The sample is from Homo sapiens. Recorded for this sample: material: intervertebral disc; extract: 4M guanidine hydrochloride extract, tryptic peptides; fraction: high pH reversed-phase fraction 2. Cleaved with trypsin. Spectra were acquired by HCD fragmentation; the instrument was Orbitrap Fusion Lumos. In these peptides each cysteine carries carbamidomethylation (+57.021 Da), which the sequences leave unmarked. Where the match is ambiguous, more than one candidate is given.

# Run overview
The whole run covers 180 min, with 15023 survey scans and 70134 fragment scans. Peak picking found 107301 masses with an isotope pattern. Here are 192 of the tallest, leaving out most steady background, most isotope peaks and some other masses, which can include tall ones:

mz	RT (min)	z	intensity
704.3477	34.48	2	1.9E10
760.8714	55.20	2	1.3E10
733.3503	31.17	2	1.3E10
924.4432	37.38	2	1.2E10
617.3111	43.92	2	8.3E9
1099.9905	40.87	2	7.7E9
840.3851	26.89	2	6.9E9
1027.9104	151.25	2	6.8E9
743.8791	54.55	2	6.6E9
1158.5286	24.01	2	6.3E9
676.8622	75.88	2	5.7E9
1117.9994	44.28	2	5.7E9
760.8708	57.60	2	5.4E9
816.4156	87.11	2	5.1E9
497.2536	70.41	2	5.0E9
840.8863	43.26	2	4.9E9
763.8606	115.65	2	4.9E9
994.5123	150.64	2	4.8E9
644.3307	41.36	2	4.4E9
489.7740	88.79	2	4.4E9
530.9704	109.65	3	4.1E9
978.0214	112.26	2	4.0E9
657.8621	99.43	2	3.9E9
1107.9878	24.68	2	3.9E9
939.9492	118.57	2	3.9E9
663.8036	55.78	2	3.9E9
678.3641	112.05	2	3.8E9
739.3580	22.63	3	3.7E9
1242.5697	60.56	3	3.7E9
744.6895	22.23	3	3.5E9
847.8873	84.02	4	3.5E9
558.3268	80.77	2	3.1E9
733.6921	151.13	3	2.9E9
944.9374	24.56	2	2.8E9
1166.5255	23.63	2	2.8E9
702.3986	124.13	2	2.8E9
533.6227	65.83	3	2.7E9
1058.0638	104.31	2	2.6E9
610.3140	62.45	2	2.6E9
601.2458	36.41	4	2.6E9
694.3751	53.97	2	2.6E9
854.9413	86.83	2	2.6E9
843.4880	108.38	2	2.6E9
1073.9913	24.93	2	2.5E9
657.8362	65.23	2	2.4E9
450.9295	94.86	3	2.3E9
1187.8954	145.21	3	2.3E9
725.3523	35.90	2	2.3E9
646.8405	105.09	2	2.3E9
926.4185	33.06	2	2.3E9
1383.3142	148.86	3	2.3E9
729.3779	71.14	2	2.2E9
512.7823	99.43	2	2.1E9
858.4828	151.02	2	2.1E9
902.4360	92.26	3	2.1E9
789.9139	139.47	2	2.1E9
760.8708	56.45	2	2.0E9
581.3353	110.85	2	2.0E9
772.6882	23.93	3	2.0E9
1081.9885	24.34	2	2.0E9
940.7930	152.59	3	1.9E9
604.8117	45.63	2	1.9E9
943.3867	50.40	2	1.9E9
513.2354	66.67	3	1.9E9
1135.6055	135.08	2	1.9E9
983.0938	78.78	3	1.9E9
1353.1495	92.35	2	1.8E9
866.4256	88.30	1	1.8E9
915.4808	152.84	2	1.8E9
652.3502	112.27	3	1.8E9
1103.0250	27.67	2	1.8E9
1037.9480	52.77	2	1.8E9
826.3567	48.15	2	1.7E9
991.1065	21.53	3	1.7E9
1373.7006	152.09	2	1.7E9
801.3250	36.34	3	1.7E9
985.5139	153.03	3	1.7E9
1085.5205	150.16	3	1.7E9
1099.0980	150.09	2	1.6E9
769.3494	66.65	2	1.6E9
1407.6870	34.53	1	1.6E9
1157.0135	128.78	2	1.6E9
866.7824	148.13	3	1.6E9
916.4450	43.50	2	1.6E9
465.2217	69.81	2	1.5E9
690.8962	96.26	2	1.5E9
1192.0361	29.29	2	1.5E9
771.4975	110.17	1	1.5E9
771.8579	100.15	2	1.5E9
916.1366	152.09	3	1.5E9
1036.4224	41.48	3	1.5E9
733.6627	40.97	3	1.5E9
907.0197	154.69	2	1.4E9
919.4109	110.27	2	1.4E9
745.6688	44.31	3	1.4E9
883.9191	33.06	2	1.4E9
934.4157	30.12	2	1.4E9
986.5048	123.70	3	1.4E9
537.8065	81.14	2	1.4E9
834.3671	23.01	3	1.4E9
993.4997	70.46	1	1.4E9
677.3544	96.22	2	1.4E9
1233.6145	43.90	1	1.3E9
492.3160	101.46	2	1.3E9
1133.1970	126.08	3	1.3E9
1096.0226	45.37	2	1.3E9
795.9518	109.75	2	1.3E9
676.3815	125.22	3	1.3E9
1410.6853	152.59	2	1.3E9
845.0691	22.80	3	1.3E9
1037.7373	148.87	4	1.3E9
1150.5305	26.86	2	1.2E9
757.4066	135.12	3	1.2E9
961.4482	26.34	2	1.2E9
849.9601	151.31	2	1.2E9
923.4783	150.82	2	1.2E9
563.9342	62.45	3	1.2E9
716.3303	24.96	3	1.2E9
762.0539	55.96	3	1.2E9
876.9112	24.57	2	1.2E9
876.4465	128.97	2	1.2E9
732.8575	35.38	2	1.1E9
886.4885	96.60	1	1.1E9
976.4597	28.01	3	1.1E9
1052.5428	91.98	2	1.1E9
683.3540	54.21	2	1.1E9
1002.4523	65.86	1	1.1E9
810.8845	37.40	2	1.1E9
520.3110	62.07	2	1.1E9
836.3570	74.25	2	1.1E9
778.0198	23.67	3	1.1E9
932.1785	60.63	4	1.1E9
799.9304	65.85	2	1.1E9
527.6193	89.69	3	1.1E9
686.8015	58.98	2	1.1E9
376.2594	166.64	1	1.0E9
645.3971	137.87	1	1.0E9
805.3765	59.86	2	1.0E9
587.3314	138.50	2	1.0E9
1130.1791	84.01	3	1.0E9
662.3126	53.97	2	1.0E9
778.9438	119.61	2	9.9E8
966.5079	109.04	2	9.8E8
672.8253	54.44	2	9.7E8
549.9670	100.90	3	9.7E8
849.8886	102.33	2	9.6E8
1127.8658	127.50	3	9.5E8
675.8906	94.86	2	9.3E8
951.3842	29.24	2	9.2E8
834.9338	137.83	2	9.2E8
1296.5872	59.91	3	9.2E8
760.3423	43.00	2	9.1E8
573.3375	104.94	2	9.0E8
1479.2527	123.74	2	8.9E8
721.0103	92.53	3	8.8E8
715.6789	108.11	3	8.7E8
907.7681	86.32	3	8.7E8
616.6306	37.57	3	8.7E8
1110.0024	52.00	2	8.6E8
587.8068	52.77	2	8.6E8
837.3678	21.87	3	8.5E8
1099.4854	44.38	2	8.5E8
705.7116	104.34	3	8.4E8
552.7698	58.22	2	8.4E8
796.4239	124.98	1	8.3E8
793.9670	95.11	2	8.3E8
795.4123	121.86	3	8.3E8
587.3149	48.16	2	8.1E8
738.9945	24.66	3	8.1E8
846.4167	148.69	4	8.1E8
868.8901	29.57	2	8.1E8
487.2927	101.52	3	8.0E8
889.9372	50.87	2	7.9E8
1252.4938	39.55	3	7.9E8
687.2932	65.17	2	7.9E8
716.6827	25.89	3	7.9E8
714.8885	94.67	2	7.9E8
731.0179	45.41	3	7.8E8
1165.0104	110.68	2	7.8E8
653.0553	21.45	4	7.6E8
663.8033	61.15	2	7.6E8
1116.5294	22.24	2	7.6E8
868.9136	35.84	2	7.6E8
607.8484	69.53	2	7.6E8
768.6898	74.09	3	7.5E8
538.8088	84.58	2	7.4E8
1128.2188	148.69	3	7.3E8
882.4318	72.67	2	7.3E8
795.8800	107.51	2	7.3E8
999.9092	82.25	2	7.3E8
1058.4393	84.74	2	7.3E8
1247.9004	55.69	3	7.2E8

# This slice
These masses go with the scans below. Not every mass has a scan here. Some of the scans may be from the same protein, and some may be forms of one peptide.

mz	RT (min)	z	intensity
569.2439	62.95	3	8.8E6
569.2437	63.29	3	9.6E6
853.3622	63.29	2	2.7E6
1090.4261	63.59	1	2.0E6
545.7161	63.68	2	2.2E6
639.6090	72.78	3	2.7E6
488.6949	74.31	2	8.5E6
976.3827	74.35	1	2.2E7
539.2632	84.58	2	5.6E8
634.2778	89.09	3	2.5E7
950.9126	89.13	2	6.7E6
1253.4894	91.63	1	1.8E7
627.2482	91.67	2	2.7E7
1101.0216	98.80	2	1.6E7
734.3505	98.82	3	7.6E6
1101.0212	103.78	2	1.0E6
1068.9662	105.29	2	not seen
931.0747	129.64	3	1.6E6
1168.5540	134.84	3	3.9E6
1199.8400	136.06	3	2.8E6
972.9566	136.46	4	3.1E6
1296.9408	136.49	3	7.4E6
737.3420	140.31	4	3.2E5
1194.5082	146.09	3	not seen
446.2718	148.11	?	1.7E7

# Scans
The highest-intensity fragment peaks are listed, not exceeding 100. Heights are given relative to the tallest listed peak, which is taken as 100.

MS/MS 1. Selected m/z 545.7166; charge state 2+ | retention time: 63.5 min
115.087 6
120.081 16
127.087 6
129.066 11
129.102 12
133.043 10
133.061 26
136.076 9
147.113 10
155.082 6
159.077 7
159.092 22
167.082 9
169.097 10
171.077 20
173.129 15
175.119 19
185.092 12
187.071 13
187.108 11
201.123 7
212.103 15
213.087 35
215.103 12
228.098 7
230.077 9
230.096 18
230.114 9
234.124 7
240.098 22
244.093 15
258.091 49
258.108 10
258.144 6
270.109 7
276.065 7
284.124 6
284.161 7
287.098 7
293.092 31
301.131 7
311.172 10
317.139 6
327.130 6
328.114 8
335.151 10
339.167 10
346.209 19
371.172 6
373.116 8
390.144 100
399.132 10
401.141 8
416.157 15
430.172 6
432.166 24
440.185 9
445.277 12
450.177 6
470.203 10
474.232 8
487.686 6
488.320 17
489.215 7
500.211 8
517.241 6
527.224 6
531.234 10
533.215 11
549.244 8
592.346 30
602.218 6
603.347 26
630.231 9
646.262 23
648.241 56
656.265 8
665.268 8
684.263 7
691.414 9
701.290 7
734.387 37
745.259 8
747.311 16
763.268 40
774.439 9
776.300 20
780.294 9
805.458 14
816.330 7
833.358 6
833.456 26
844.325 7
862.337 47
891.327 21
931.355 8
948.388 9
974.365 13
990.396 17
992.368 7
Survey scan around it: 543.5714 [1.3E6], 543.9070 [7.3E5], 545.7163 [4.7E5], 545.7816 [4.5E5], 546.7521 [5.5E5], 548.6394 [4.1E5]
Peaks accounted for: 133.061 is y1 +N; 293.092 is y2 +C; 390.144 is y3 +P; 489.215 is y4 +V; 187.071 is b2 +GE; 602.218 is b5 +WND; 701.290 is b6 +V; 276.065 is y2-NH3; 373.116 is y3-NH3; 684.263 is b6-NH3; 159.077 is a2; 133.043 is imm(C(cam)); 159.092 is imm(W)
Best match: GEWNDVPCN - 98%
From: Aggrecan core protein (ACAN, P16112)

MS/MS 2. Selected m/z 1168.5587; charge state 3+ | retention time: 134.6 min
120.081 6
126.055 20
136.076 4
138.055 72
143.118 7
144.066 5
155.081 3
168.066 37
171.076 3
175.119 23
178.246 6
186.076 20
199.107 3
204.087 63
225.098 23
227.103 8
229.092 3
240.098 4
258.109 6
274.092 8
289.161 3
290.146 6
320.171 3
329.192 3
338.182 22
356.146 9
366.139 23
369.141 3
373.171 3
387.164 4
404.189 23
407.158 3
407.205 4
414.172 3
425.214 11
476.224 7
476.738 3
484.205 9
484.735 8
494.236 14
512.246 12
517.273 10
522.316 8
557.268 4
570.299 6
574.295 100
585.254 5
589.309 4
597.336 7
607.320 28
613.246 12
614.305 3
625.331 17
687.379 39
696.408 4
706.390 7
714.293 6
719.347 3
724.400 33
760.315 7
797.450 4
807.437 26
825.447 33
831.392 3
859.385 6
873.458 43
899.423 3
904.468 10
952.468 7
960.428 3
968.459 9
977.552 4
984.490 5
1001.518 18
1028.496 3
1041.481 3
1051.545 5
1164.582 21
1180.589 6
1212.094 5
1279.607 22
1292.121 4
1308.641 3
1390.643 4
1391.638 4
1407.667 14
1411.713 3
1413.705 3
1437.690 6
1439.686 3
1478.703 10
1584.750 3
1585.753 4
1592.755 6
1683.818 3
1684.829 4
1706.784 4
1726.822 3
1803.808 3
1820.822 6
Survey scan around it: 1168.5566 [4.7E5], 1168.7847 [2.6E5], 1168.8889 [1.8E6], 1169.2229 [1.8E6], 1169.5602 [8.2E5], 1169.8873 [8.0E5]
Peaks accounted for: 175.119 is y1 +R; 290.146 is y2 +D; 404.189 is y3 +N; 517.273 is y4 +L; 574.295 is y5 +G; 687.379 is y6 +I; 873.458 is y7 +W; 1001.518 is y8 +Q; 1164.582 is y9 +Y; 1279.607 is y10 +D; 1407.667 is y11 +Q; 1478.703 is y12 +A; 1592.755 is y13 +N; 1706.784 is y14 +N; 1820.822 is y15 +N; 1390.643 is y23++; 225.098 is b2 +SH; 338.182 is b3 +L; 425.214 is b4 +S; 512.246 is b5 +S; 625.331 is b6 +I; 724.400 is b7 +V; 825.447 is b8 +T; 1051.545 is b10 +PE; 1180.589 is b11 +E; 1308.641 is b12 +Q; 1437.690 is b13 +E; 719.347 is b13++; 1584.750 is b14 +F; 1683.818 is b15 +V; 387.164 is y3-NH3; 557.268 is y5-NH3; 984.490 is y8-NH3; 1803.808 is y15-NH3; 320.171 is b3-H2O; 407.205 is b4-H2O; 494.236 is b5-H2O; 607.320 is b6-H2O; 706.390 is b7-H2O; 807.437 is b8-H2O; 597.336 is a6; 696.408 is a7; 797.450 is a8; 199.107 is int TP; 227.103 is int PE; 229.092 is int NN; 240.098 is int EQ-H2O; 258.109 is int EQ; 356.146 is int PEE; 407.158 is int QDY; 414.172 is int NNNA; 484.205 is int PEEQ; 613.246 is int PEEQE; 760.315 is int PEEQEF; 120.081 is imm(F); 136.076 is imm(Y); 1585.753 is b14 isotope; 1684.829 is b15 isotope
Best match: SHLSSIVTPEEQEFVNNNAQDYQWIGLNDR - 99%
From: Aggrecan core protein (ACAN, P16112)

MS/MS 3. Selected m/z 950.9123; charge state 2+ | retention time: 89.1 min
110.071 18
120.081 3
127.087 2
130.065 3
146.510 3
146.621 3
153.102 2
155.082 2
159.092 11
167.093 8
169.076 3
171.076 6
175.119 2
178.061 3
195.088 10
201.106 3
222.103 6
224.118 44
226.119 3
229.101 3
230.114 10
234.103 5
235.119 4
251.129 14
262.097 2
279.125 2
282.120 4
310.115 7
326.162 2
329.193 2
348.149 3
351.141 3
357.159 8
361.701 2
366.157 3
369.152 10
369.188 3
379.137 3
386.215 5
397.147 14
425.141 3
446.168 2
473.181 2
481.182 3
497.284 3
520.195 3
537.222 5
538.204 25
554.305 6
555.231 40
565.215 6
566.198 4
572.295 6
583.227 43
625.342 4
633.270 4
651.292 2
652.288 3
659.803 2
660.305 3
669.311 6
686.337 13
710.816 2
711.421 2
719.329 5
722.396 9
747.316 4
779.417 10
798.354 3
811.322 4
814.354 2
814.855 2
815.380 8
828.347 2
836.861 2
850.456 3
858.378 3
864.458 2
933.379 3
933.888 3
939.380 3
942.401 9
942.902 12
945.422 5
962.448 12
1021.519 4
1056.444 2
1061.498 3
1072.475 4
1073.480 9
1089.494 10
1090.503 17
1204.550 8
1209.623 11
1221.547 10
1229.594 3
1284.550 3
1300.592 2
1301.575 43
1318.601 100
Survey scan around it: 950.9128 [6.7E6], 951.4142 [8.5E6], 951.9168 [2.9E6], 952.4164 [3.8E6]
Peaks accounted for: 230.114 is y2 +PN; 386.215 is y3 +R; 572.295 is y4 +W; 686.337 is y5 +N; 815.380 is y6 +E; 962.448 is y7 +F; 1090.503 is y8 +Q; 1221.547 is y9 +M; 1318.601 is y10 +P; 659.803 is y10++; 814.354 is y13++ +DGH; 446.168 is b4; 583.227 is b5 +H; 811.322 is b7 +PM; 939.380 is b8 +Q; 369.188 is y3-NH3; 669.311 is y5-NH3; 798.354 is y6-NH3; 945.422 is y7-NH3; 1073.480 is y8-NH3; 1300.592 is y10-H2O; 1301.575 is y10-NH3; 651.292 is y10-NH3++; 719.329 is y11-H2O++; 565.215 is b5-H2O; 555.231 is a5; 942.401 is precursor-NH3++; 167.093 is int GH-CO; 195.088 is int GH; 201.106 is int PM-CO; 229.101 is int PM; 235.119 is int HP; 310.115 is int DGH; 357.159 is int PMQ; 366.157 is int HPM; 397.147 is int SDGH; 633.270 is int PMQFE; 747.316 is int PMQFEN; 110.071 is imm(H); 120.081 is imm(F); 159.092 is imm(W); 660.305 is y10++ isotope; 814.855 is y13++ isotope; 942.902 is precursor-NH3++ isotope
Best match: WSDGHPMQFENWRPN - 99%
From: Aggrecan core protein (ACAN, P16112)

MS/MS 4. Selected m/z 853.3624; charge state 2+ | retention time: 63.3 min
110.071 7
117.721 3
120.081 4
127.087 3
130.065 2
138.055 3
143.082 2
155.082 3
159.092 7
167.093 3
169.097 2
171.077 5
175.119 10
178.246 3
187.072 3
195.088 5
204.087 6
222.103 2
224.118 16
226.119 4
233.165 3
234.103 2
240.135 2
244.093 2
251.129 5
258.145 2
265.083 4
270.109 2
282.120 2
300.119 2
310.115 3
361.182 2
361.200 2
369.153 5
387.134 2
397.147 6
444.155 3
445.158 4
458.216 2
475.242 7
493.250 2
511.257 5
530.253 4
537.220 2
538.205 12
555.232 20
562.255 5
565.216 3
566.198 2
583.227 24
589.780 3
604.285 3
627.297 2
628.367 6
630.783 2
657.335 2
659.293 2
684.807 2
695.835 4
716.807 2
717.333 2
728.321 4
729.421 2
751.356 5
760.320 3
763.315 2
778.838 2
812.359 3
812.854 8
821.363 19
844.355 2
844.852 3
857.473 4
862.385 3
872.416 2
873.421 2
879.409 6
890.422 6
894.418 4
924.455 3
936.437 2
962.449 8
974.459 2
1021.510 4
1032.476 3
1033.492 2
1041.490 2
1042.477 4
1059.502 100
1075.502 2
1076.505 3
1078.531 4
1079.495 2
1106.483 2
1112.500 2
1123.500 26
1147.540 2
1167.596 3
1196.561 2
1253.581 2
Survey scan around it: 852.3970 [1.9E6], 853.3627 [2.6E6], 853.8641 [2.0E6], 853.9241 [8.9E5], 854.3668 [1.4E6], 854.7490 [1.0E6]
Against scan 3, this peptide measures about 195.10 Da lighter. Shared peaks include that scan's b5. Moved by the same mass, divided by the ion's charge: scan 3's y10 to 1123.500 (y8 here), y10++ to 562.255 (y8++ here), y13++ to 716.807 (y11++ here).
Peaks accounted for: 175.119 is y1 +R; 361.200 is y2 +W; 475.242 is y3 +N; 604.285 is y4 +E; 751.356 is y5 +F; 879.409 is y6 +Q; 1123.500 is y8 +PM(ox); 562.255 is y8++; 630.783 is y9++ +H; 659.293 is y10++ +G; 716.807 is y11++ +D; 760.320 is y12++ +S; 583.227 is b5; 458.216 is y3-NH3; 862.385 is y6-NH3; 962.449 is y7-CH4SO; 1059.502 is y8-CH4SO; 1106.483 is y8-NH3; 530.253 is y8-CH4SO++; 1196.561 is y9-CH4SO; 1253.581 is y10-CH4SO; 627.297 is y10-CH4SO++; 684.807 is y11-CH4SO++; 728.321 is y12-CH4SO++; 565.216 is b5-H2O; 763.315 is b7-CH4SO; 555.232 is a5; 821.363 is precursor-CH4SO++; 844.355 is precursor-H2O++; 844.852 is precursor-NH3++; 310.115 is int DGH; 397.147 is int SDGH; 110.071 is imm(H); 120.081 is imm(F); 159.092 is imm(W)
Best match: WSDGHPM(ox)QFENWR - 85%; else WSDGHP(ox)MQFENWR - 15%
The doubt is over which residue is modified.
From: Aggrecan core protein (ACAN, P16112)

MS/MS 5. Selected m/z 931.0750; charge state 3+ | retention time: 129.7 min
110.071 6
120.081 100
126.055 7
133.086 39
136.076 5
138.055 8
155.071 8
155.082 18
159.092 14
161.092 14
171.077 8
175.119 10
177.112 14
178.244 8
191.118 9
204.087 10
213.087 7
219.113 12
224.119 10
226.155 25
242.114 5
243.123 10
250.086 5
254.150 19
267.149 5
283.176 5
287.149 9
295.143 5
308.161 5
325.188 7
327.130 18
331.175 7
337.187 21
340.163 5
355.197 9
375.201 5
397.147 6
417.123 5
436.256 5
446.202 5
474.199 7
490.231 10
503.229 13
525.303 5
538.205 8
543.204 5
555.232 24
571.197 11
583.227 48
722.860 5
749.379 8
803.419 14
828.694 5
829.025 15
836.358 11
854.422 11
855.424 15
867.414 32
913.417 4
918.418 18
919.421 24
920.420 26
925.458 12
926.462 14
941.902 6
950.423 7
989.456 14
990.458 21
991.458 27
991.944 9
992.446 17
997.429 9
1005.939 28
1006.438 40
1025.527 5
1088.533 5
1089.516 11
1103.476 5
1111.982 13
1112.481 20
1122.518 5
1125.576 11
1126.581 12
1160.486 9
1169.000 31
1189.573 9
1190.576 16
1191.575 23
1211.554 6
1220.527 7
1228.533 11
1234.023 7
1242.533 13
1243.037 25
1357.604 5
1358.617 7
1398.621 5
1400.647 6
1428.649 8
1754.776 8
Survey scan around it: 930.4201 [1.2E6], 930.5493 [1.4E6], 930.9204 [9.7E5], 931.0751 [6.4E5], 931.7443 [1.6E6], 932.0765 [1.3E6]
Peaks accounted for: 161.092 is y2 +AA; 308.161 is y3 +F; 583.227 is b5; 836.358 is b13++; 941.902 is b15++ +PN; 1005.939 is b16++ +Q; 1111.982 is b18++ +PD; 1169.000 is b19++ +N; 1242.533 is b20++ +F; 1103.476 is y10-NH3; 918.418 is y15-NH3++; 997.429 is b16-NH3++; 1160.486 is b19-NH3++; 1234.023 is b20-NH3++; 555.232 is a5; 327.130 is int PDN; 340.163 is int PNQ; 397.147 is int SDGH; 474.199 is int PDNF; 110.071 is imm(H); 120.081 is imm(F); 159.092 is imm(W); 1006.438 is b16++ isotope; 1112.481 is b18++ isotope; 1243.037 is b20++ isotope
Best match: WSDGHPMQFENWRPNQPDNFFAA - 90%
From: Aggrecan core protein (ACAN, P16112)

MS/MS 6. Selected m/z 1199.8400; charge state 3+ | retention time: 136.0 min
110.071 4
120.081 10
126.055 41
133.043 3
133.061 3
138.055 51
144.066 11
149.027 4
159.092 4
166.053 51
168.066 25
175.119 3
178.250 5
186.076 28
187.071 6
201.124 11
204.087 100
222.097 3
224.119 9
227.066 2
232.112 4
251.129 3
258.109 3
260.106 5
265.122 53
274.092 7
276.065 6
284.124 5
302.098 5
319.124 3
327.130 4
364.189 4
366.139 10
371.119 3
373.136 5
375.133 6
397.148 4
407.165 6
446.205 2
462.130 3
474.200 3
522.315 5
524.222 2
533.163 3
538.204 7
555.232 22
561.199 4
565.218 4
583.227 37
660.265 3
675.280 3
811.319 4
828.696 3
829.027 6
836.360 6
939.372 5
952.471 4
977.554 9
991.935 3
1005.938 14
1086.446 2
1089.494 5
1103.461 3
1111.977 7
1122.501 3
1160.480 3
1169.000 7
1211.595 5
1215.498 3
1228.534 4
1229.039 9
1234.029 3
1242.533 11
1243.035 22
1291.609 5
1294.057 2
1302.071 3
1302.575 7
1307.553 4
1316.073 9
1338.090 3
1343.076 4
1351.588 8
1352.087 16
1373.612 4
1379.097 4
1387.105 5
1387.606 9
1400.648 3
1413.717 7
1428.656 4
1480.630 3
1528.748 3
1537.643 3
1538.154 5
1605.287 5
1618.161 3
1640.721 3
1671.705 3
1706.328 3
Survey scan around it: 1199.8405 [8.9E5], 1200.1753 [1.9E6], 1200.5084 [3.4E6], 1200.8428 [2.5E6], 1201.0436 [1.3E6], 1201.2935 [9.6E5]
Compared with scan 5, this peptide measures about 806.29 Da heavier. Shared peaks include that scan's b5, b13++, b16++, b18++, b19++ and b20++.
Peaks accounted for: 166.053 is y1 +M(ox); 265.122 is y2 +V; 364.189 is y3 +V; 524.222 is y4 +C; 583.227 is b5; 811.319 is b7 +PM; 939.372 is b8 +Q; 1086.446 is b9 +F; 1215.498 is b10 +E; 1671.705 is b13 +NWR; 836.360 is b13++; 1005.938 is b16++ +PNQ; 1111.977 is b18++ +PD; 1169.000 is b19++ +N; 1242.533 is b20++ +F; 1316.073 is b21++ +F; 1351.588 is b22++ +A; 1387.105 is b23++ +A; 1537.643 is b26++ +GED; 201.124 is y2-CH4SO; 565.218 is b5-H2O; 1103.461 is b18-NH3++; 1160.480 is b19-NH3++; 1234.029 is b20-NH3++; 1307.553 is b21-NH3++; 1343.076 is b22-NH3++; 555.232 is a5; 258.109 is int AGE; 302.098 is int GED; 327.130 is int PDN; 373.136 is int AGED; 375.133 is int DCV; 397.148 is int SDGH; 407.165 is int DGHP; 462.130 is int GEDC; 474.200 is int PDNF; 110.071 is imm(H); 120.081 is imm(F); 133.043 is imm(C(cam)); 159.092 is imm(W); 1243.035 is b20++ isotope; 1352.087 is b22++ isotope; 1387.606 is b23++ isotope; 1538.154 is b26++ isotope
Best match: WSDGHPMQFENWRPNQPDNFFAAGEDCVVM(ox) - 99%
From: Aggrecan core protein (ACAN, P16112)

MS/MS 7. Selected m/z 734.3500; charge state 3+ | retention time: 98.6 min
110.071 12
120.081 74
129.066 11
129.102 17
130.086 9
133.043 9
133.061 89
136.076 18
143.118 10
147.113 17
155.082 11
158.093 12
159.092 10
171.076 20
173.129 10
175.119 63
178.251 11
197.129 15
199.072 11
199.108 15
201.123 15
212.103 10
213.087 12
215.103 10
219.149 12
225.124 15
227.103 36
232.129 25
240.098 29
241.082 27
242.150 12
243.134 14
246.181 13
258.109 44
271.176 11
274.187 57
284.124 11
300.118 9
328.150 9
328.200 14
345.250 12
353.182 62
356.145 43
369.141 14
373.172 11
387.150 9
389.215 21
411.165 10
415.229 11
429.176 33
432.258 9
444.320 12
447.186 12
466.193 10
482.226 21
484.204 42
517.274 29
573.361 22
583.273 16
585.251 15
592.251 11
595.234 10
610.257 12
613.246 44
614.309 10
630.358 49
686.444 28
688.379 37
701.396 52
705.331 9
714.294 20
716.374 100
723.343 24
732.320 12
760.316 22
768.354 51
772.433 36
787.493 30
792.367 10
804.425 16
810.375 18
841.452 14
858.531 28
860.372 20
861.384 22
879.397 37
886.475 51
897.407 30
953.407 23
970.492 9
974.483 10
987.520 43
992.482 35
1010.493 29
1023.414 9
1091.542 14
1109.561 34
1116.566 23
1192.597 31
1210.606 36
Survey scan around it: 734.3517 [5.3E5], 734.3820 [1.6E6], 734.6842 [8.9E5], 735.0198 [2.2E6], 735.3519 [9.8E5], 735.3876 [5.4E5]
Peaks accounted for: 133.061 is y1 +N; 232.129 is y2 +V; 258.109 is b2 +EQ; 610.257 is b5 +QSH; 723.343 is b6 +L; 810.375 is b7 +S; 897.407 is b8 +S; 1010.493 is b9 +I; 1109.561 is b10 +V; 1210.606 is b11 +T; 215.103 is y2-NH3; 240.098 is b2-H2O; 241.082 is b2-NH3; 369.141 is b3-NH3; 592.251 is b5-H2O; 705.331 is b6-H2O; 792.367 is b7-H2O; 879.397 is b8-H2O; 992.482 is b9-H2O; 1091.542 is b10-H2O; 1192.597 is b11-H2O; 328.150 is int TPE; 356.145 is int PEE; 387.150 is int EEQ; 484.204 is int PEEQ; 613.246 is int PEEQE; 760.316 is int PEEQEF; 110.071 is imm(H); 120.081 is imm(F)
Best match: EQQSHLSSIVTPEEQEFVN - 99%
From: Aggrecan core protein (ACAN, P16112)

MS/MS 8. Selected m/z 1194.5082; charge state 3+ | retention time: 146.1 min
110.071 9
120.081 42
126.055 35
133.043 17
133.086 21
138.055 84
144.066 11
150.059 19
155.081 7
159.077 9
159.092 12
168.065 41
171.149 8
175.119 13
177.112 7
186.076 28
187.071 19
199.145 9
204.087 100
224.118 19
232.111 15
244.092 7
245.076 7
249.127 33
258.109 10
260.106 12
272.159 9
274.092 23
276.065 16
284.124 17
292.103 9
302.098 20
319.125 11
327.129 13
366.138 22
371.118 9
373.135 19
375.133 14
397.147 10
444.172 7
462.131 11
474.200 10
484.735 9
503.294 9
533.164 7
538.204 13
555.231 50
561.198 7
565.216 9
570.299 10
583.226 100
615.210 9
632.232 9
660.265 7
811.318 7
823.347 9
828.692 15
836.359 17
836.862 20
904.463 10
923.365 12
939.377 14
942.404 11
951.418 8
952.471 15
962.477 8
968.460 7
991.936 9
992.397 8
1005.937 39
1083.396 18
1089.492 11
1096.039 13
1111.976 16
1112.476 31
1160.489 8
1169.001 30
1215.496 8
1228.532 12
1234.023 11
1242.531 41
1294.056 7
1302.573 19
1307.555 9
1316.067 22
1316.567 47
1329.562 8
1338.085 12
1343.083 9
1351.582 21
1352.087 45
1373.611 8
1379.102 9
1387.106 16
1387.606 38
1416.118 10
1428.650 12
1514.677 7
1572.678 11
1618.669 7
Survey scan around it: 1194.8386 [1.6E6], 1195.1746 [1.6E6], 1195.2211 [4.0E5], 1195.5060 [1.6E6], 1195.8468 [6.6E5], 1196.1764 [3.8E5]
Against scan 6, this peptide measures about 16.00 Da lighter. Shared peaks include that scan's b13++, b16++, b18++, b19++, b20++, b21++, b22++ and b23++. Shifted by that mass: that scan's y1 to 150.059, y2 to 249.127.
Peaks accounted for: 150.059 is y1 +M; 249.127 is y2 +V; 583.226 is b5; 811.318 is b7 +PM; 939.377 is b8 +Q; 1215.496 is b10 +FE; 836.359 is b13++ +NWR; 1005.937 is b16++ +PNQ; 1111.976 is b18++ +PD; 1169.001 is b19++ +N; 1242.531 is b20++ +F; 1316.067 is b21++ +F; 1351.582 is b22++ +A; 1387.106 is b23++ +A; 565.216 is b5-H2O; 1160.489 is b19-NH3++; 1234.023 is b20-NH3++; 1307.555 is b21-NH3++; 1343.083 is b22-NH3++; 555.231 is a5; 258.109 is int AGE; 302.098 is int GED; 327.129 is int PDN; 373.135 is int AGED; 375.133 is int DCV; 397.147 is int SDGH; 462.131 is int GEDC; 474.200 is int PDNF; 110.071 is imm(H); 120.081 is imm(F); 133.043 is imm(C(cam)); 159.092 is imm(W); 836.862 is b13++ isotope; 1112.476 is b18++ isotope; 1316.567 is b21++ isotope; 1352.087 is b22++ isotope; 1387.606 is b23++ isotope
Best match: WSDGHPMQFENWRPNQPDNFFAAGEDCVVM - 90%
From: Aggrecan core protein (ACAN, P16112)

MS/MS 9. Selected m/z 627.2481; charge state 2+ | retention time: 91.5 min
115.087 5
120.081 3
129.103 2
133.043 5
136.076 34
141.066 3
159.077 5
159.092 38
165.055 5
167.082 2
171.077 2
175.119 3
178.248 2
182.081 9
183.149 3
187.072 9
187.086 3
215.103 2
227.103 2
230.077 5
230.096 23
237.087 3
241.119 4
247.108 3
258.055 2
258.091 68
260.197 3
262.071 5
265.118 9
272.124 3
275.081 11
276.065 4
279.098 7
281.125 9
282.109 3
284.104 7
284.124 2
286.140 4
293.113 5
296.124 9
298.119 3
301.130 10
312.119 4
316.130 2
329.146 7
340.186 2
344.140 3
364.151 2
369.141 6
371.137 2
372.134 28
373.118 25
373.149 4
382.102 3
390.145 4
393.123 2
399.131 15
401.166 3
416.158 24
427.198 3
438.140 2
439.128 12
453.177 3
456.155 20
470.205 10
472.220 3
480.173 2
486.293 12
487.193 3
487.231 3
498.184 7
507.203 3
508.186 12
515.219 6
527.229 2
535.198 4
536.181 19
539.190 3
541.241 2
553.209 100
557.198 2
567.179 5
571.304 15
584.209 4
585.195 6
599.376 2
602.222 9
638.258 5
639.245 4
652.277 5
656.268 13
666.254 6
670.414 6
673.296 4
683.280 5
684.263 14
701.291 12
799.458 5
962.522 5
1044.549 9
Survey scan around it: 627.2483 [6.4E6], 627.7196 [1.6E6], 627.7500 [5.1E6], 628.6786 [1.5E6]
Compared with scan 1, the neutral mass is about 163.06 Da heavier. Shared peaks include that scan's b2, b5 and b6. Moved by the same mass: that scan's y1 to 296.124 (y2 here), y2 to 456.155 (y3 here), y3 to 553.209 (y4 here), y4 to 652.277 (y5 here).
Peaks accounted for: 182.081 is y1 +Y; 296.124 is y2 +N; 456.155 is y3 +C; 553.209 is y4 +P; 652.277 is y5 +V; 187.072 is b2 +GE; 373.149 is b3 +W; 487.193 is b4 +N; 602.222 is b5 +D; 701.291 is b6 +V; 279.098 is y2-NH3; 439.128 is y3-NH3; 535.198 is y4-H2O; 536.181 is y4-NH3; 584.209 is b5-H2O; 585.195 is b5-NH3; 683.280 is b6-H2O; 684.263 is b6-NH3; 159.077 is a2; 673.296 is a6; 329.146 is int NDV; 372.134 is int PCN; 416.158 is int WND; 133.043 is imm(C(cam)); 136.076 is imm(Y); 159.092 is imm(W)
Best match: GEWNDVPCNY - 99%
From: Aggrecan core protein (ACAN, P16112)

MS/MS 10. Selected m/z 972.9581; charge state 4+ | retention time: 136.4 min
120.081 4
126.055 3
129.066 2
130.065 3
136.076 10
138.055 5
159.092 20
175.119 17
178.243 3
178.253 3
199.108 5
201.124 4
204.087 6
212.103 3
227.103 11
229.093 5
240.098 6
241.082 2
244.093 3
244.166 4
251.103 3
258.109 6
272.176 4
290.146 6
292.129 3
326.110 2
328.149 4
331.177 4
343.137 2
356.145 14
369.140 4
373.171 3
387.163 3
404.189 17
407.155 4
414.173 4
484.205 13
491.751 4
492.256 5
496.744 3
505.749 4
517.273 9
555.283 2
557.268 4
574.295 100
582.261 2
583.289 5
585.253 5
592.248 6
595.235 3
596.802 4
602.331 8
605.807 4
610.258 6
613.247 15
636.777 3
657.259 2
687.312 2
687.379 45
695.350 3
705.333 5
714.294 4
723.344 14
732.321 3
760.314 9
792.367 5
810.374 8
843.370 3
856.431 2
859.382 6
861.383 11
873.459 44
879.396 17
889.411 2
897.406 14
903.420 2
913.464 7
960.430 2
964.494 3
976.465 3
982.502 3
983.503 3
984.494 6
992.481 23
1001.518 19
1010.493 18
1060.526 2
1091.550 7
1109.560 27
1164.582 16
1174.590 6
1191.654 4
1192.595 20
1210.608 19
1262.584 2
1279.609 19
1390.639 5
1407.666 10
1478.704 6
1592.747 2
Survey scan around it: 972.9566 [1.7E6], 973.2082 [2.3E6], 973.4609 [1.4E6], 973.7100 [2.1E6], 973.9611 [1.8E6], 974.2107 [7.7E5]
Relative to scan 2, the neutral mass is about 385.15 Da heavier. The peaks in common include that scan's y7, y8, y9, y10, y11, y12, y13 and y23++. Shifted by that mass: that scan's b2 to 610.258 (b5 here), b3 to 723.344 (b6 here), b4 to 810.374 (b7 here), b5 to 897.406 (b8 here), b6 to 1010.493 (b9 here).
Peaks accounted for: 175.119 is y1 +R; 290.146 is y2 +D; 404.189 is y3 +N; 517.273 is y4 +L; 574.295 is y5 +G; 687.379 is y6 +I; 873.459 is y7 +W; 1001.518 is y8 +Q; 1164.582 is y9 +Y; 1279.609 is y10 +D; 1407.666 is y11 +Q; 1478.704 is y12 +A; 1592.747 is y13 +N; 1390.639 is y23++; 258.109 is b2 +EQ; 610.258 is b5 +QSH; 723.344 is b6 +L; 810.374 is b7 +S; 897.406 is b8 +S; 1010.493 is b9 +I; 505.749 is b9++; 1109.560 is b10 +V; 555.283 is b10++; 1210.608 is b11 +T; 605.807 is b11++; 387.163 is y3-NH3; 557.268 is y5-NH3; 856.431 is y7-NH3; 983.503 is y8-H2O; 984.494 is y8-NH3; 492.256 is y8-H2O++; 1262.584 is y10-NH3; 240.098 is b2-H2O; 241.082 is b2-NH3; 369.140 is b3-NH3; 592.248 is b5-H2O; 705.333 is b6-H2O; 792.367 is b7-H2O; 879.396 is b8-H2O; 992.481 is b9-H2O; 496.744 is b9-H2O++; 1091.550 is b10-H2O; 1192.595 is b11-H2O; 596.802 is b11-H2O++; 903.420 is b16-NH3++; 976.465 is b17-H2O++; 582.261 is a5; 695.350 is a6; 982.502 is a9; 199.108 is int TP; 201.124 is int LS; 227.103 is int PE; 229.093 is int NN; 244.093 is int QD; 292.129 is int YQ; 328.149 is int TPE; 343.137 is int NNN; 356.145 is int PEE; 407.155 is int QDY; 414.173 is int NNNA; 484.205 is int PEEQ; 613.247 is int PEEQE; 760.314 is int PEEQEF; 120.081 is imm(F); 136.076 is imm(Y); 159.092 is imm(W)
Best match: EQQSHLSSIVTPEEQEFVNNNAQDYQWIGLNDR - 99%
From: Aggrecan core protein (ACAN, P16112)

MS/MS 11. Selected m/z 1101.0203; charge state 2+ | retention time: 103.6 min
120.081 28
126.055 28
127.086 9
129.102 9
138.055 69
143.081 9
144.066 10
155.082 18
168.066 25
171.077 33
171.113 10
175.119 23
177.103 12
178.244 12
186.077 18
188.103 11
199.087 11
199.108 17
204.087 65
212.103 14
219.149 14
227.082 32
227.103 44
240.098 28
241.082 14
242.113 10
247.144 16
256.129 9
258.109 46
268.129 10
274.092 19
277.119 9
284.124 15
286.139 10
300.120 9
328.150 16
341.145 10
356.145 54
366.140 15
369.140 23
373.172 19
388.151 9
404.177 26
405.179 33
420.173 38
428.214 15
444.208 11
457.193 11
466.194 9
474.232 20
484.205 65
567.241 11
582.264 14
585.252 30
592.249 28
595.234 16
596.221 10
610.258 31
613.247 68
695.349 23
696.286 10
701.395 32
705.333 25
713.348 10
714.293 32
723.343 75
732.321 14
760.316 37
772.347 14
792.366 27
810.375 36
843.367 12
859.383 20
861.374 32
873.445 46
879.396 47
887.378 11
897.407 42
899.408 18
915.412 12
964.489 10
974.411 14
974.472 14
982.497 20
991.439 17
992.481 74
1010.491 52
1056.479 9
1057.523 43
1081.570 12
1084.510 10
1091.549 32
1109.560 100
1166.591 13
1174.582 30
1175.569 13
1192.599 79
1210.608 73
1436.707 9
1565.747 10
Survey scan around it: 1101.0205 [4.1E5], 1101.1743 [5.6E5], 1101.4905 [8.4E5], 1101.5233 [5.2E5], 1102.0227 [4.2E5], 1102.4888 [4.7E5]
Same neutral mass as scan 7, at another charge, but 5 min later. Shared peaks include that scan's b2, b5, b6, b7, b8, b9, b10 and b11.
Peaks accounted for: 991.439 is y8; 258.109 is b2 +EQ; 610.258 is b5 +QSH; 723.343 is b6 +L; 810.375 is b7 +S; 897.407 is b8 +S; 1010.491 is b9 +I; 1109.560 is b10 +V; 1210.608 is b11 +T; 1436.707 is b13 +PE; 1565.747 is b14 +E; 974.411 is y8-NH3; 240.098 is b2-H2O; 241.082 is b2-NH3; 369.140 is b3-NH3; 592.249 is b5-H2O; 705.333 is b6-H2O; 792.366 is b7-H2O; 879.396 is b8-H2O; 992.481 is b9-H2O; 1091.549 is b10-H2O; 1192.599 is b11-H2O; 582.264 is a5; 695.349 is a6; 982.497 is a9; 1081.570 is a10; 328.150 is int TPE; 356.145 is int PEE; 405.179 is int QEF; 457.193 is int TPEE; 484.205 is int PEEQ; 613.247 is int PEEQE; 760.316 is int PEEQEF; 120.081 is imm(F)
Best match: EQQSHLSSIVTPEEQEFVN - 99%
From: Aggrecan core protein (ACAN, P16112)

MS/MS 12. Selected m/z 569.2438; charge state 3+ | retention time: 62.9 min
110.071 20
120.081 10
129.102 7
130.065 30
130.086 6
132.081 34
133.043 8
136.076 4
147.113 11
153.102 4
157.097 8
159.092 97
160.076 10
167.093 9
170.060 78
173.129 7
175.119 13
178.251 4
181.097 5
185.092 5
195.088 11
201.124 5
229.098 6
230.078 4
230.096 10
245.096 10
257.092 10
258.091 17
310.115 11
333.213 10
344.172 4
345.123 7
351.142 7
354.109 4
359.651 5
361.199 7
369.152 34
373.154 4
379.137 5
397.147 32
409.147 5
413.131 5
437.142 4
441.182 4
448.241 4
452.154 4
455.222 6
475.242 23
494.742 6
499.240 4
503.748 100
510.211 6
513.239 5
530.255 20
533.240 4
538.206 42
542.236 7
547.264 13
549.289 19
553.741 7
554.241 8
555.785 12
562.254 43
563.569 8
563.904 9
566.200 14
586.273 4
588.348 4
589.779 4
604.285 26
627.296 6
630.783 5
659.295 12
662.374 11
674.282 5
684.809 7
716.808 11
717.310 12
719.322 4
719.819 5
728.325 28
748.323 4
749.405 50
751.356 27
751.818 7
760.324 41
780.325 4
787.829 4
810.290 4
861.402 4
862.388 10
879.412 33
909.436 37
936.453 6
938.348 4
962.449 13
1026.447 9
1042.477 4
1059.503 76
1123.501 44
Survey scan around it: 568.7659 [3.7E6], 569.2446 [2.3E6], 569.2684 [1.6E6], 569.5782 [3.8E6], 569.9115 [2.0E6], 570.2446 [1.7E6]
The same neutral mass as scan 4, in a different charge state and at about the same time. Recurring here: scan 4's y5, y6, y8, y8++, y9++, y10++, y11++ and y12++.
Peaks accounted for: 175.119 is y1 +R; 361.199 is y2 +W; 475.242 is y3 +N; 604.285 is y4 +E; 751.356 is y5 +F; 879.412 is y6 +Q; 1026.447 is y7 +M(ox); 1123.501 is y8 +P; 562.254 is y8++; 630.783 is y9++ +H; 659.295 is y10++ +G; 716.808 is y11++ +D; 760.324 is y12++ +S; 344.172 is y2-NH3; 586.273 is y4-H2O; 861.402 is y6-H2O; 862.388 is y6-NH3; 962.449 is y7-CH4SO; 1059.503 is y8-CH4SO; 530.255 is y8-CH4SO++; 553.741 is y8-NH3++; 627.296 is y10-CH4SO++; 684.809 is y11-CH4SO++; 728.325 is y12-CH4SO++; 751.818 is y12-NH3++; 938.348 is b8-NH3; 563.569 is precursor-NH3+++; 310.115 is int DGH; 373.154 is int PM(ox)Q; 397.147 is int SDGH; 510.211 is int HPM(ox)Q; 110.071 is imm(H); 120.081 is imm(F); 159.092 is imm(W); 554.241 is y8-NH3++ isotope; 563.904 is precursor-NH3+++ isotope; 717.310 is y11++ isotope
Best match: WSDGHPM(ox)QFENWR - 95%
From: Aggrecan core protein (ACAN, P16112)

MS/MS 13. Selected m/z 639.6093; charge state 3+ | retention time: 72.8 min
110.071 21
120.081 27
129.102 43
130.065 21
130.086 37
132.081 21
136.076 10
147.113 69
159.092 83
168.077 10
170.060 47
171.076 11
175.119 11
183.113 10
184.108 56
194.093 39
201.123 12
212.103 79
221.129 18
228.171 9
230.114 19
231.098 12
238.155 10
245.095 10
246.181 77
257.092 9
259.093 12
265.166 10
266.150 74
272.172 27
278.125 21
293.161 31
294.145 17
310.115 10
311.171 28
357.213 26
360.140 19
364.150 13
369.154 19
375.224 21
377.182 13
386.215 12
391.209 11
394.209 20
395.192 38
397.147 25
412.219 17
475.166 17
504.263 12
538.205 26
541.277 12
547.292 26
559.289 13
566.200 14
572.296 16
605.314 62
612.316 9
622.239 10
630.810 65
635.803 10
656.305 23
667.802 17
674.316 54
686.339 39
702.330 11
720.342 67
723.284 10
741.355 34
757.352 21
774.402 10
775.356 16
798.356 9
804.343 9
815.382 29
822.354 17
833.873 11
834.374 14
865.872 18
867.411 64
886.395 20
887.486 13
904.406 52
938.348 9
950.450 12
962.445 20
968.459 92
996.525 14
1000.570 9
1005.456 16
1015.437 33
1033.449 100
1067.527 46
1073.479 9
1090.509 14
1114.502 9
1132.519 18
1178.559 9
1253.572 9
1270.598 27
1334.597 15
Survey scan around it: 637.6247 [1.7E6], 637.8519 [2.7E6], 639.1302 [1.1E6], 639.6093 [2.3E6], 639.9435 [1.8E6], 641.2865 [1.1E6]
Compared with scan 3, the neutral mass is about 16.00 Da heavier. Recurring here: that scan's y2, y3, y4, y5, y6, y7 and y8. Shifted by that mass, divided by the ion's charge: that scan's y10 to 1334.597, y10++ to 667.802, y13++ to 822.354.
Peaks accounted for: 230.114 is y2 +PN; 386.215 is y3 +R; 572.296 is y4 +W; 686.339 is y5 +N; 815.382 is y6 +E; 962.445 is y7 +F; 1090.509 is y8 +Q; 1334.597 is y10 +PM(ox); 667.802 is y10++; 822.354 is y13++ +DGH; 865.872 is y14++ +S; 212.103 is y2-H2O; 798.356 is y6-NH3; 1073.479 is y8-NH3; 1270.598 is y10-CH4SO; 635.803 is y10-CH4SO++; 833.873 is y14-CH4SO++; 938.348 is b8-NH3; 110.071 is imm(H); 120.081 is imm(F); 159.092 is imm(W); 834.374 is y14-CH4SO++ isotope
Best match: WSDGHPM(ox)QFENWRPN - 65%; else WSDGHP(ox)MQFENWRPN - 25%
The doubt is over which residue is modified.
From: Aggrecan core protein (ACAN, P16112)

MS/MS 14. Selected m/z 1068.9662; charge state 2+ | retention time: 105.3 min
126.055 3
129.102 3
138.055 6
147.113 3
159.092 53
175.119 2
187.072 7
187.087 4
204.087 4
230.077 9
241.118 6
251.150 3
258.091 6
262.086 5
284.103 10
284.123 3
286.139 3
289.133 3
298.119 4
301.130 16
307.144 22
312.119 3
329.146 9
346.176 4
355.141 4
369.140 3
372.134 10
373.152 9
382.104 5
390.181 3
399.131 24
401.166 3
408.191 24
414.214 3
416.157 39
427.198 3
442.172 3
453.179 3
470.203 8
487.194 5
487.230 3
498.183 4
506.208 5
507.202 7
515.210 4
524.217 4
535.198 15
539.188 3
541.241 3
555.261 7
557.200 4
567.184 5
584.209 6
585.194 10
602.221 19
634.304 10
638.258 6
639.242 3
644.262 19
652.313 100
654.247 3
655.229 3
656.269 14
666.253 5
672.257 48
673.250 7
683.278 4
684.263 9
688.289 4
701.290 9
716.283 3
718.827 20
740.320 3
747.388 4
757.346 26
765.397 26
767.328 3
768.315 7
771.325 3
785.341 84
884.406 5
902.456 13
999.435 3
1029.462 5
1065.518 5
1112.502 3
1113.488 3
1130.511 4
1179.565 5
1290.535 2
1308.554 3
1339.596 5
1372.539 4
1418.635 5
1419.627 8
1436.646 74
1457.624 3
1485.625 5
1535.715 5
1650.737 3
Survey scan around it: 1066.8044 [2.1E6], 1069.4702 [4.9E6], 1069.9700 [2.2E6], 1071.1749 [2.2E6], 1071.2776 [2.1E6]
Compared with scan 9, this peptide measures about 883.44 Da heavier. The peaks in common include scan 9's b2, b3, b4, b5 and b6. Shifted by that mass: that scan's y1 to 1065.518 (y8 here), y2 to 1179.565 (y9 here), y3 to 1339.596 (y10 here), y4 to 1436.646 (y11 here), y5 to 1535.715 (y12 here).
Peaks accounted for: 147.113 is y1 +K; 307.144 is y2 +C; 408.191 is y3 +T; 555.261 is y4 +F; 652.313 is y5 +P; 765.397 is y6 +L; 902.456 is y7 +H; 1065.518 is y8 +Y; 1179.565 is y9 +N; 1339.596 is y10 +C; 1436.646 is y11 +P; 718.827 is y11++; 1535.715 is y12 +V; 1650.737 is y13 +D; 187.072 is b2 +GE; 373.152 is b3 +W; 487.194 is b4 +N; 602.221 is b5 +D; 701.290 is b6 +V; 1372.539 is b11; 1485.625 is b12 +L; 129.102 is y1-H2O; 289.133 is y2-H2O; 390.181 is y3-H2O; 634.304 is y5-H2O; 747.388 is y6-H2O; 1418.635 is y11-H2O; 1419.627 is y11-NH3; 355.141 is b3-H2O; 584.209 is b5-H2O; 585.194 is b5-NH3; 683.278 is b6-H2O; 684.263 is b6-NH3; 1457.624 is a12; 230.077 is int ND; 251.150 is int HL; 258.091 is int PC; 262.086 is int TC; 301.130 is int WN; 329.146 is int NDV; 346.176 is int PFT; 372.134 is int PCN; 414.214 is int YHL; 416.157 is int WND; 506.208 is int PFTC; 535.198 is int PCNY; 672.257 is int PCNYH; 785.341 is int PCNYHL; 159.092 is imm(W)
Best match: GEWNDVPCNYHLPFTCK - 99%
From: Aggrecan core protein (ACAN, P16112)

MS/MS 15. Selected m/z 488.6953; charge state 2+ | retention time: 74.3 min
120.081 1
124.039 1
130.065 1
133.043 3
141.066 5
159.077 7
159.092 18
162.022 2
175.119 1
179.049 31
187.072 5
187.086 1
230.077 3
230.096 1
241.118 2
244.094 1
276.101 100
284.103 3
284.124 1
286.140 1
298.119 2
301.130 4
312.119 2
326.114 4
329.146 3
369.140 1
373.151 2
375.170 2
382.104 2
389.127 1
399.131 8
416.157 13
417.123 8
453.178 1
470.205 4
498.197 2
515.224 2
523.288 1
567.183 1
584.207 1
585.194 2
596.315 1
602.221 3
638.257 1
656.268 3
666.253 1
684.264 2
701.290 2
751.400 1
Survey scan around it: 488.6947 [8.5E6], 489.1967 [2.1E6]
Relative to scan 1, the neutral mass is about 114.04 Da lighter. Recurring here: scan 1's b2, b5 and b6. Shifted by that mass: that scan's y2 to 179.049 (y1 here), y3 to 276.101 (y2 here), y4 to 375.170 (y3 here).
Peaks accounted for: 179.049 is y1 +C; 276.101 is y2 +P; 375.170 is y3 +V; 187.072 is b2 +GE; 373.151 is b3 +W; 602.221 is b5 +ND; 701.290 is b6 +V; 584.207 is b5-H2O; 585.194 is b5-NH3; 684.264 is b6-NH3; 159.077 is a2; 230.077 is int ND; 301.130 is int WN; 329.146 is int NDV; 416.157 is int WND; 515.224 is int WNDV; 133.043 is imm(C(cam)); 159.092 is imm(W)
Best match: GEWNDVPC - 98%
From: Aggrecan core protein (ACAN, P16112)

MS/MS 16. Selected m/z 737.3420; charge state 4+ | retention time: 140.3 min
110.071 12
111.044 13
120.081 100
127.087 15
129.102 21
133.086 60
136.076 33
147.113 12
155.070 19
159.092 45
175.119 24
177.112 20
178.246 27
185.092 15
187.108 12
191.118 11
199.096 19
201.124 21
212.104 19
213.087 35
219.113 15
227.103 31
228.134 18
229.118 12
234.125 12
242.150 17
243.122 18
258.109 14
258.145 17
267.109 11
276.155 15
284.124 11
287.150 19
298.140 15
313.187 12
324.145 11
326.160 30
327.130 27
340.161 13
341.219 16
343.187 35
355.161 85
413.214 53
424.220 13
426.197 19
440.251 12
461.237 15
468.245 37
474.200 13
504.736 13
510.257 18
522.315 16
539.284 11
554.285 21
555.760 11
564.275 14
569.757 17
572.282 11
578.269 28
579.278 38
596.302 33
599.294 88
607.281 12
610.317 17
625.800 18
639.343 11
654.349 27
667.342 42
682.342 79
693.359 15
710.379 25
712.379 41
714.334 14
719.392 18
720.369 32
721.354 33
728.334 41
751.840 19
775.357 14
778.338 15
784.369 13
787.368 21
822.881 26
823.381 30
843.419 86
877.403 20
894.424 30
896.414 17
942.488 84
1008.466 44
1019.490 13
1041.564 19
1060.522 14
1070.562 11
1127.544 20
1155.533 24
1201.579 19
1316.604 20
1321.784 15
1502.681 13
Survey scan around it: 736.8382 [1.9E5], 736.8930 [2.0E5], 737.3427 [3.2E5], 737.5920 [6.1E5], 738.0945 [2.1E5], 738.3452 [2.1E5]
Peaks accounted for: 147.113 is y1 +K; 276.155 is y2 +E; 413.214 is y3 +H; 599.294 is y4 +W; 712.379 is y5 +I; 843.419 is y6 +M; 942.488 is y7 +V; 1041.564 is y8 +V; 1201.579 is y9 +C; 1316.604 is y10 +D; 1502.681 is y12 +GE; 751.840 is y12++; 787.368 is y13++ +A; 822.881 is y14++ +A; 896.414 is y15++ +F; 343.187 is b2 +WR; 554.285 is b4 +PN; 682.342 is b5 +Q; 894.424 is b7 +PD; 1008.466 is b8 +N; 504.736 is b8++; 1155.533 is b9 +F; 578.269 is b9++; 129.102 is y1-H2O; 258.145 is y2-H2O; 326.160 is b2-NH3; 877.403 is b7-NH3; 569.757 is b9-NH3++; 714.334 is b12-NH3++; 654.349 is a5; 1127.544 is a9; 185.092 is int PD-CO; 191.118 is int FA-CO; 212.104 is int PN; 213.087 is int PD; 219.113 is int FA; 258.109 is int AGE; 267.109 is int HE; 324.145 is int WH; 327.130 is int PDN; 340.161 is int PNQ; 474.200 is int PDNF; 110.071 is imm(H); 120.081 is imm(F); 159.092 is imm(W); 823.381 is y14++ isotope
Best match: WRPNQPDNFFAAGEDCVVMIWHEK - 99%
From: Aggrecan core protein (ACAN, P16112)

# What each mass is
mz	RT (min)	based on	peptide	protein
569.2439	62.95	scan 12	WSDGHPM(ox)QFENWR	ACAN
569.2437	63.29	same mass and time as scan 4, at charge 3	WSDGHPM(ox)QFENWR (site uncertain)	ACAN
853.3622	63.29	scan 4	WSDGHPM(ox)QFENWR (site uncertain)	ACAN
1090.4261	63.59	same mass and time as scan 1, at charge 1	GEWNDVPCN	ACAN
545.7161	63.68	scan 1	GEWNDVPCN	ACAN
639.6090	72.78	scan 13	WSDGHPM(ox)QFENWRPN (site uncertain)	ACAN
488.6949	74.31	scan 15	GEWNDVPC	ACAN
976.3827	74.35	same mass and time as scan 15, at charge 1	GEWNDVPC	ACAN
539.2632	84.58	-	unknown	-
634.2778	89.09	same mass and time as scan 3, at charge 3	WSDGHPMQFENWRPN	ACAN
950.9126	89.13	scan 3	WSDGHPMQFENWRPN	ACAN
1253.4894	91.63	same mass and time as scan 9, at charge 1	GEWNDVPCNY	ACAN
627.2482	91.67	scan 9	GEWNDVPCNY	ACAN
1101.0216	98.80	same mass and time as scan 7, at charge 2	EQQSHLSSIVTPEEQEFVN	ACAN
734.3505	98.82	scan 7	EQQSHLSSIVTPEEQEFVN	ACAN
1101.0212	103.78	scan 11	EQQSHLSSIVTPEEQEFVN	ACAN
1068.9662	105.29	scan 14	GEWNDVPCNYHLPFTCK	ACAN
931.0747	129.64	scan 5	WSDGHPMQFENWRPNQPDNFFAA	ACAN
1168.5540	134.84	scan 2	SHLSSIVTPEEQEFVNNNAQDYQWIGLNDR	ACAN
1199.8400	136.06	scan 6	WSDGHPMQFENWRPNQPDNFFAAGEDCVVM(ox)	ACAN
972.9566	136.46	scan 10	EQQSHLSSIVTPEEQEFVNNNAQDYQWIGLNDR	ACAN
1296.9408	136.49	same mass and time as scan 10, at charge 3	EQQSHLSSIVTPEEQEFVNNNAQDYQWIGLNDR	ACAN
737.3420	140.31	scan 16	WRPNQPDNFFAAGEDCVVMIWHEK	ACAN
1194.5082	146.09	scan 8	WSDGHPMQFENWRPNQPDNFFAAGEDCVVM	ACAN
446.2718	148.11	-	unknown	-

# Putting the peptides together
- Scans 1, 2, 3, 4, 5, 6, 7, 8, 9, 10, 11, 12, 13, 14, 15 and 16: 12 peptides of Aggrecan core protein (ACAN, P16112). These scans cover residues 2350-2382 and 2390-2441 of its 2530 residues.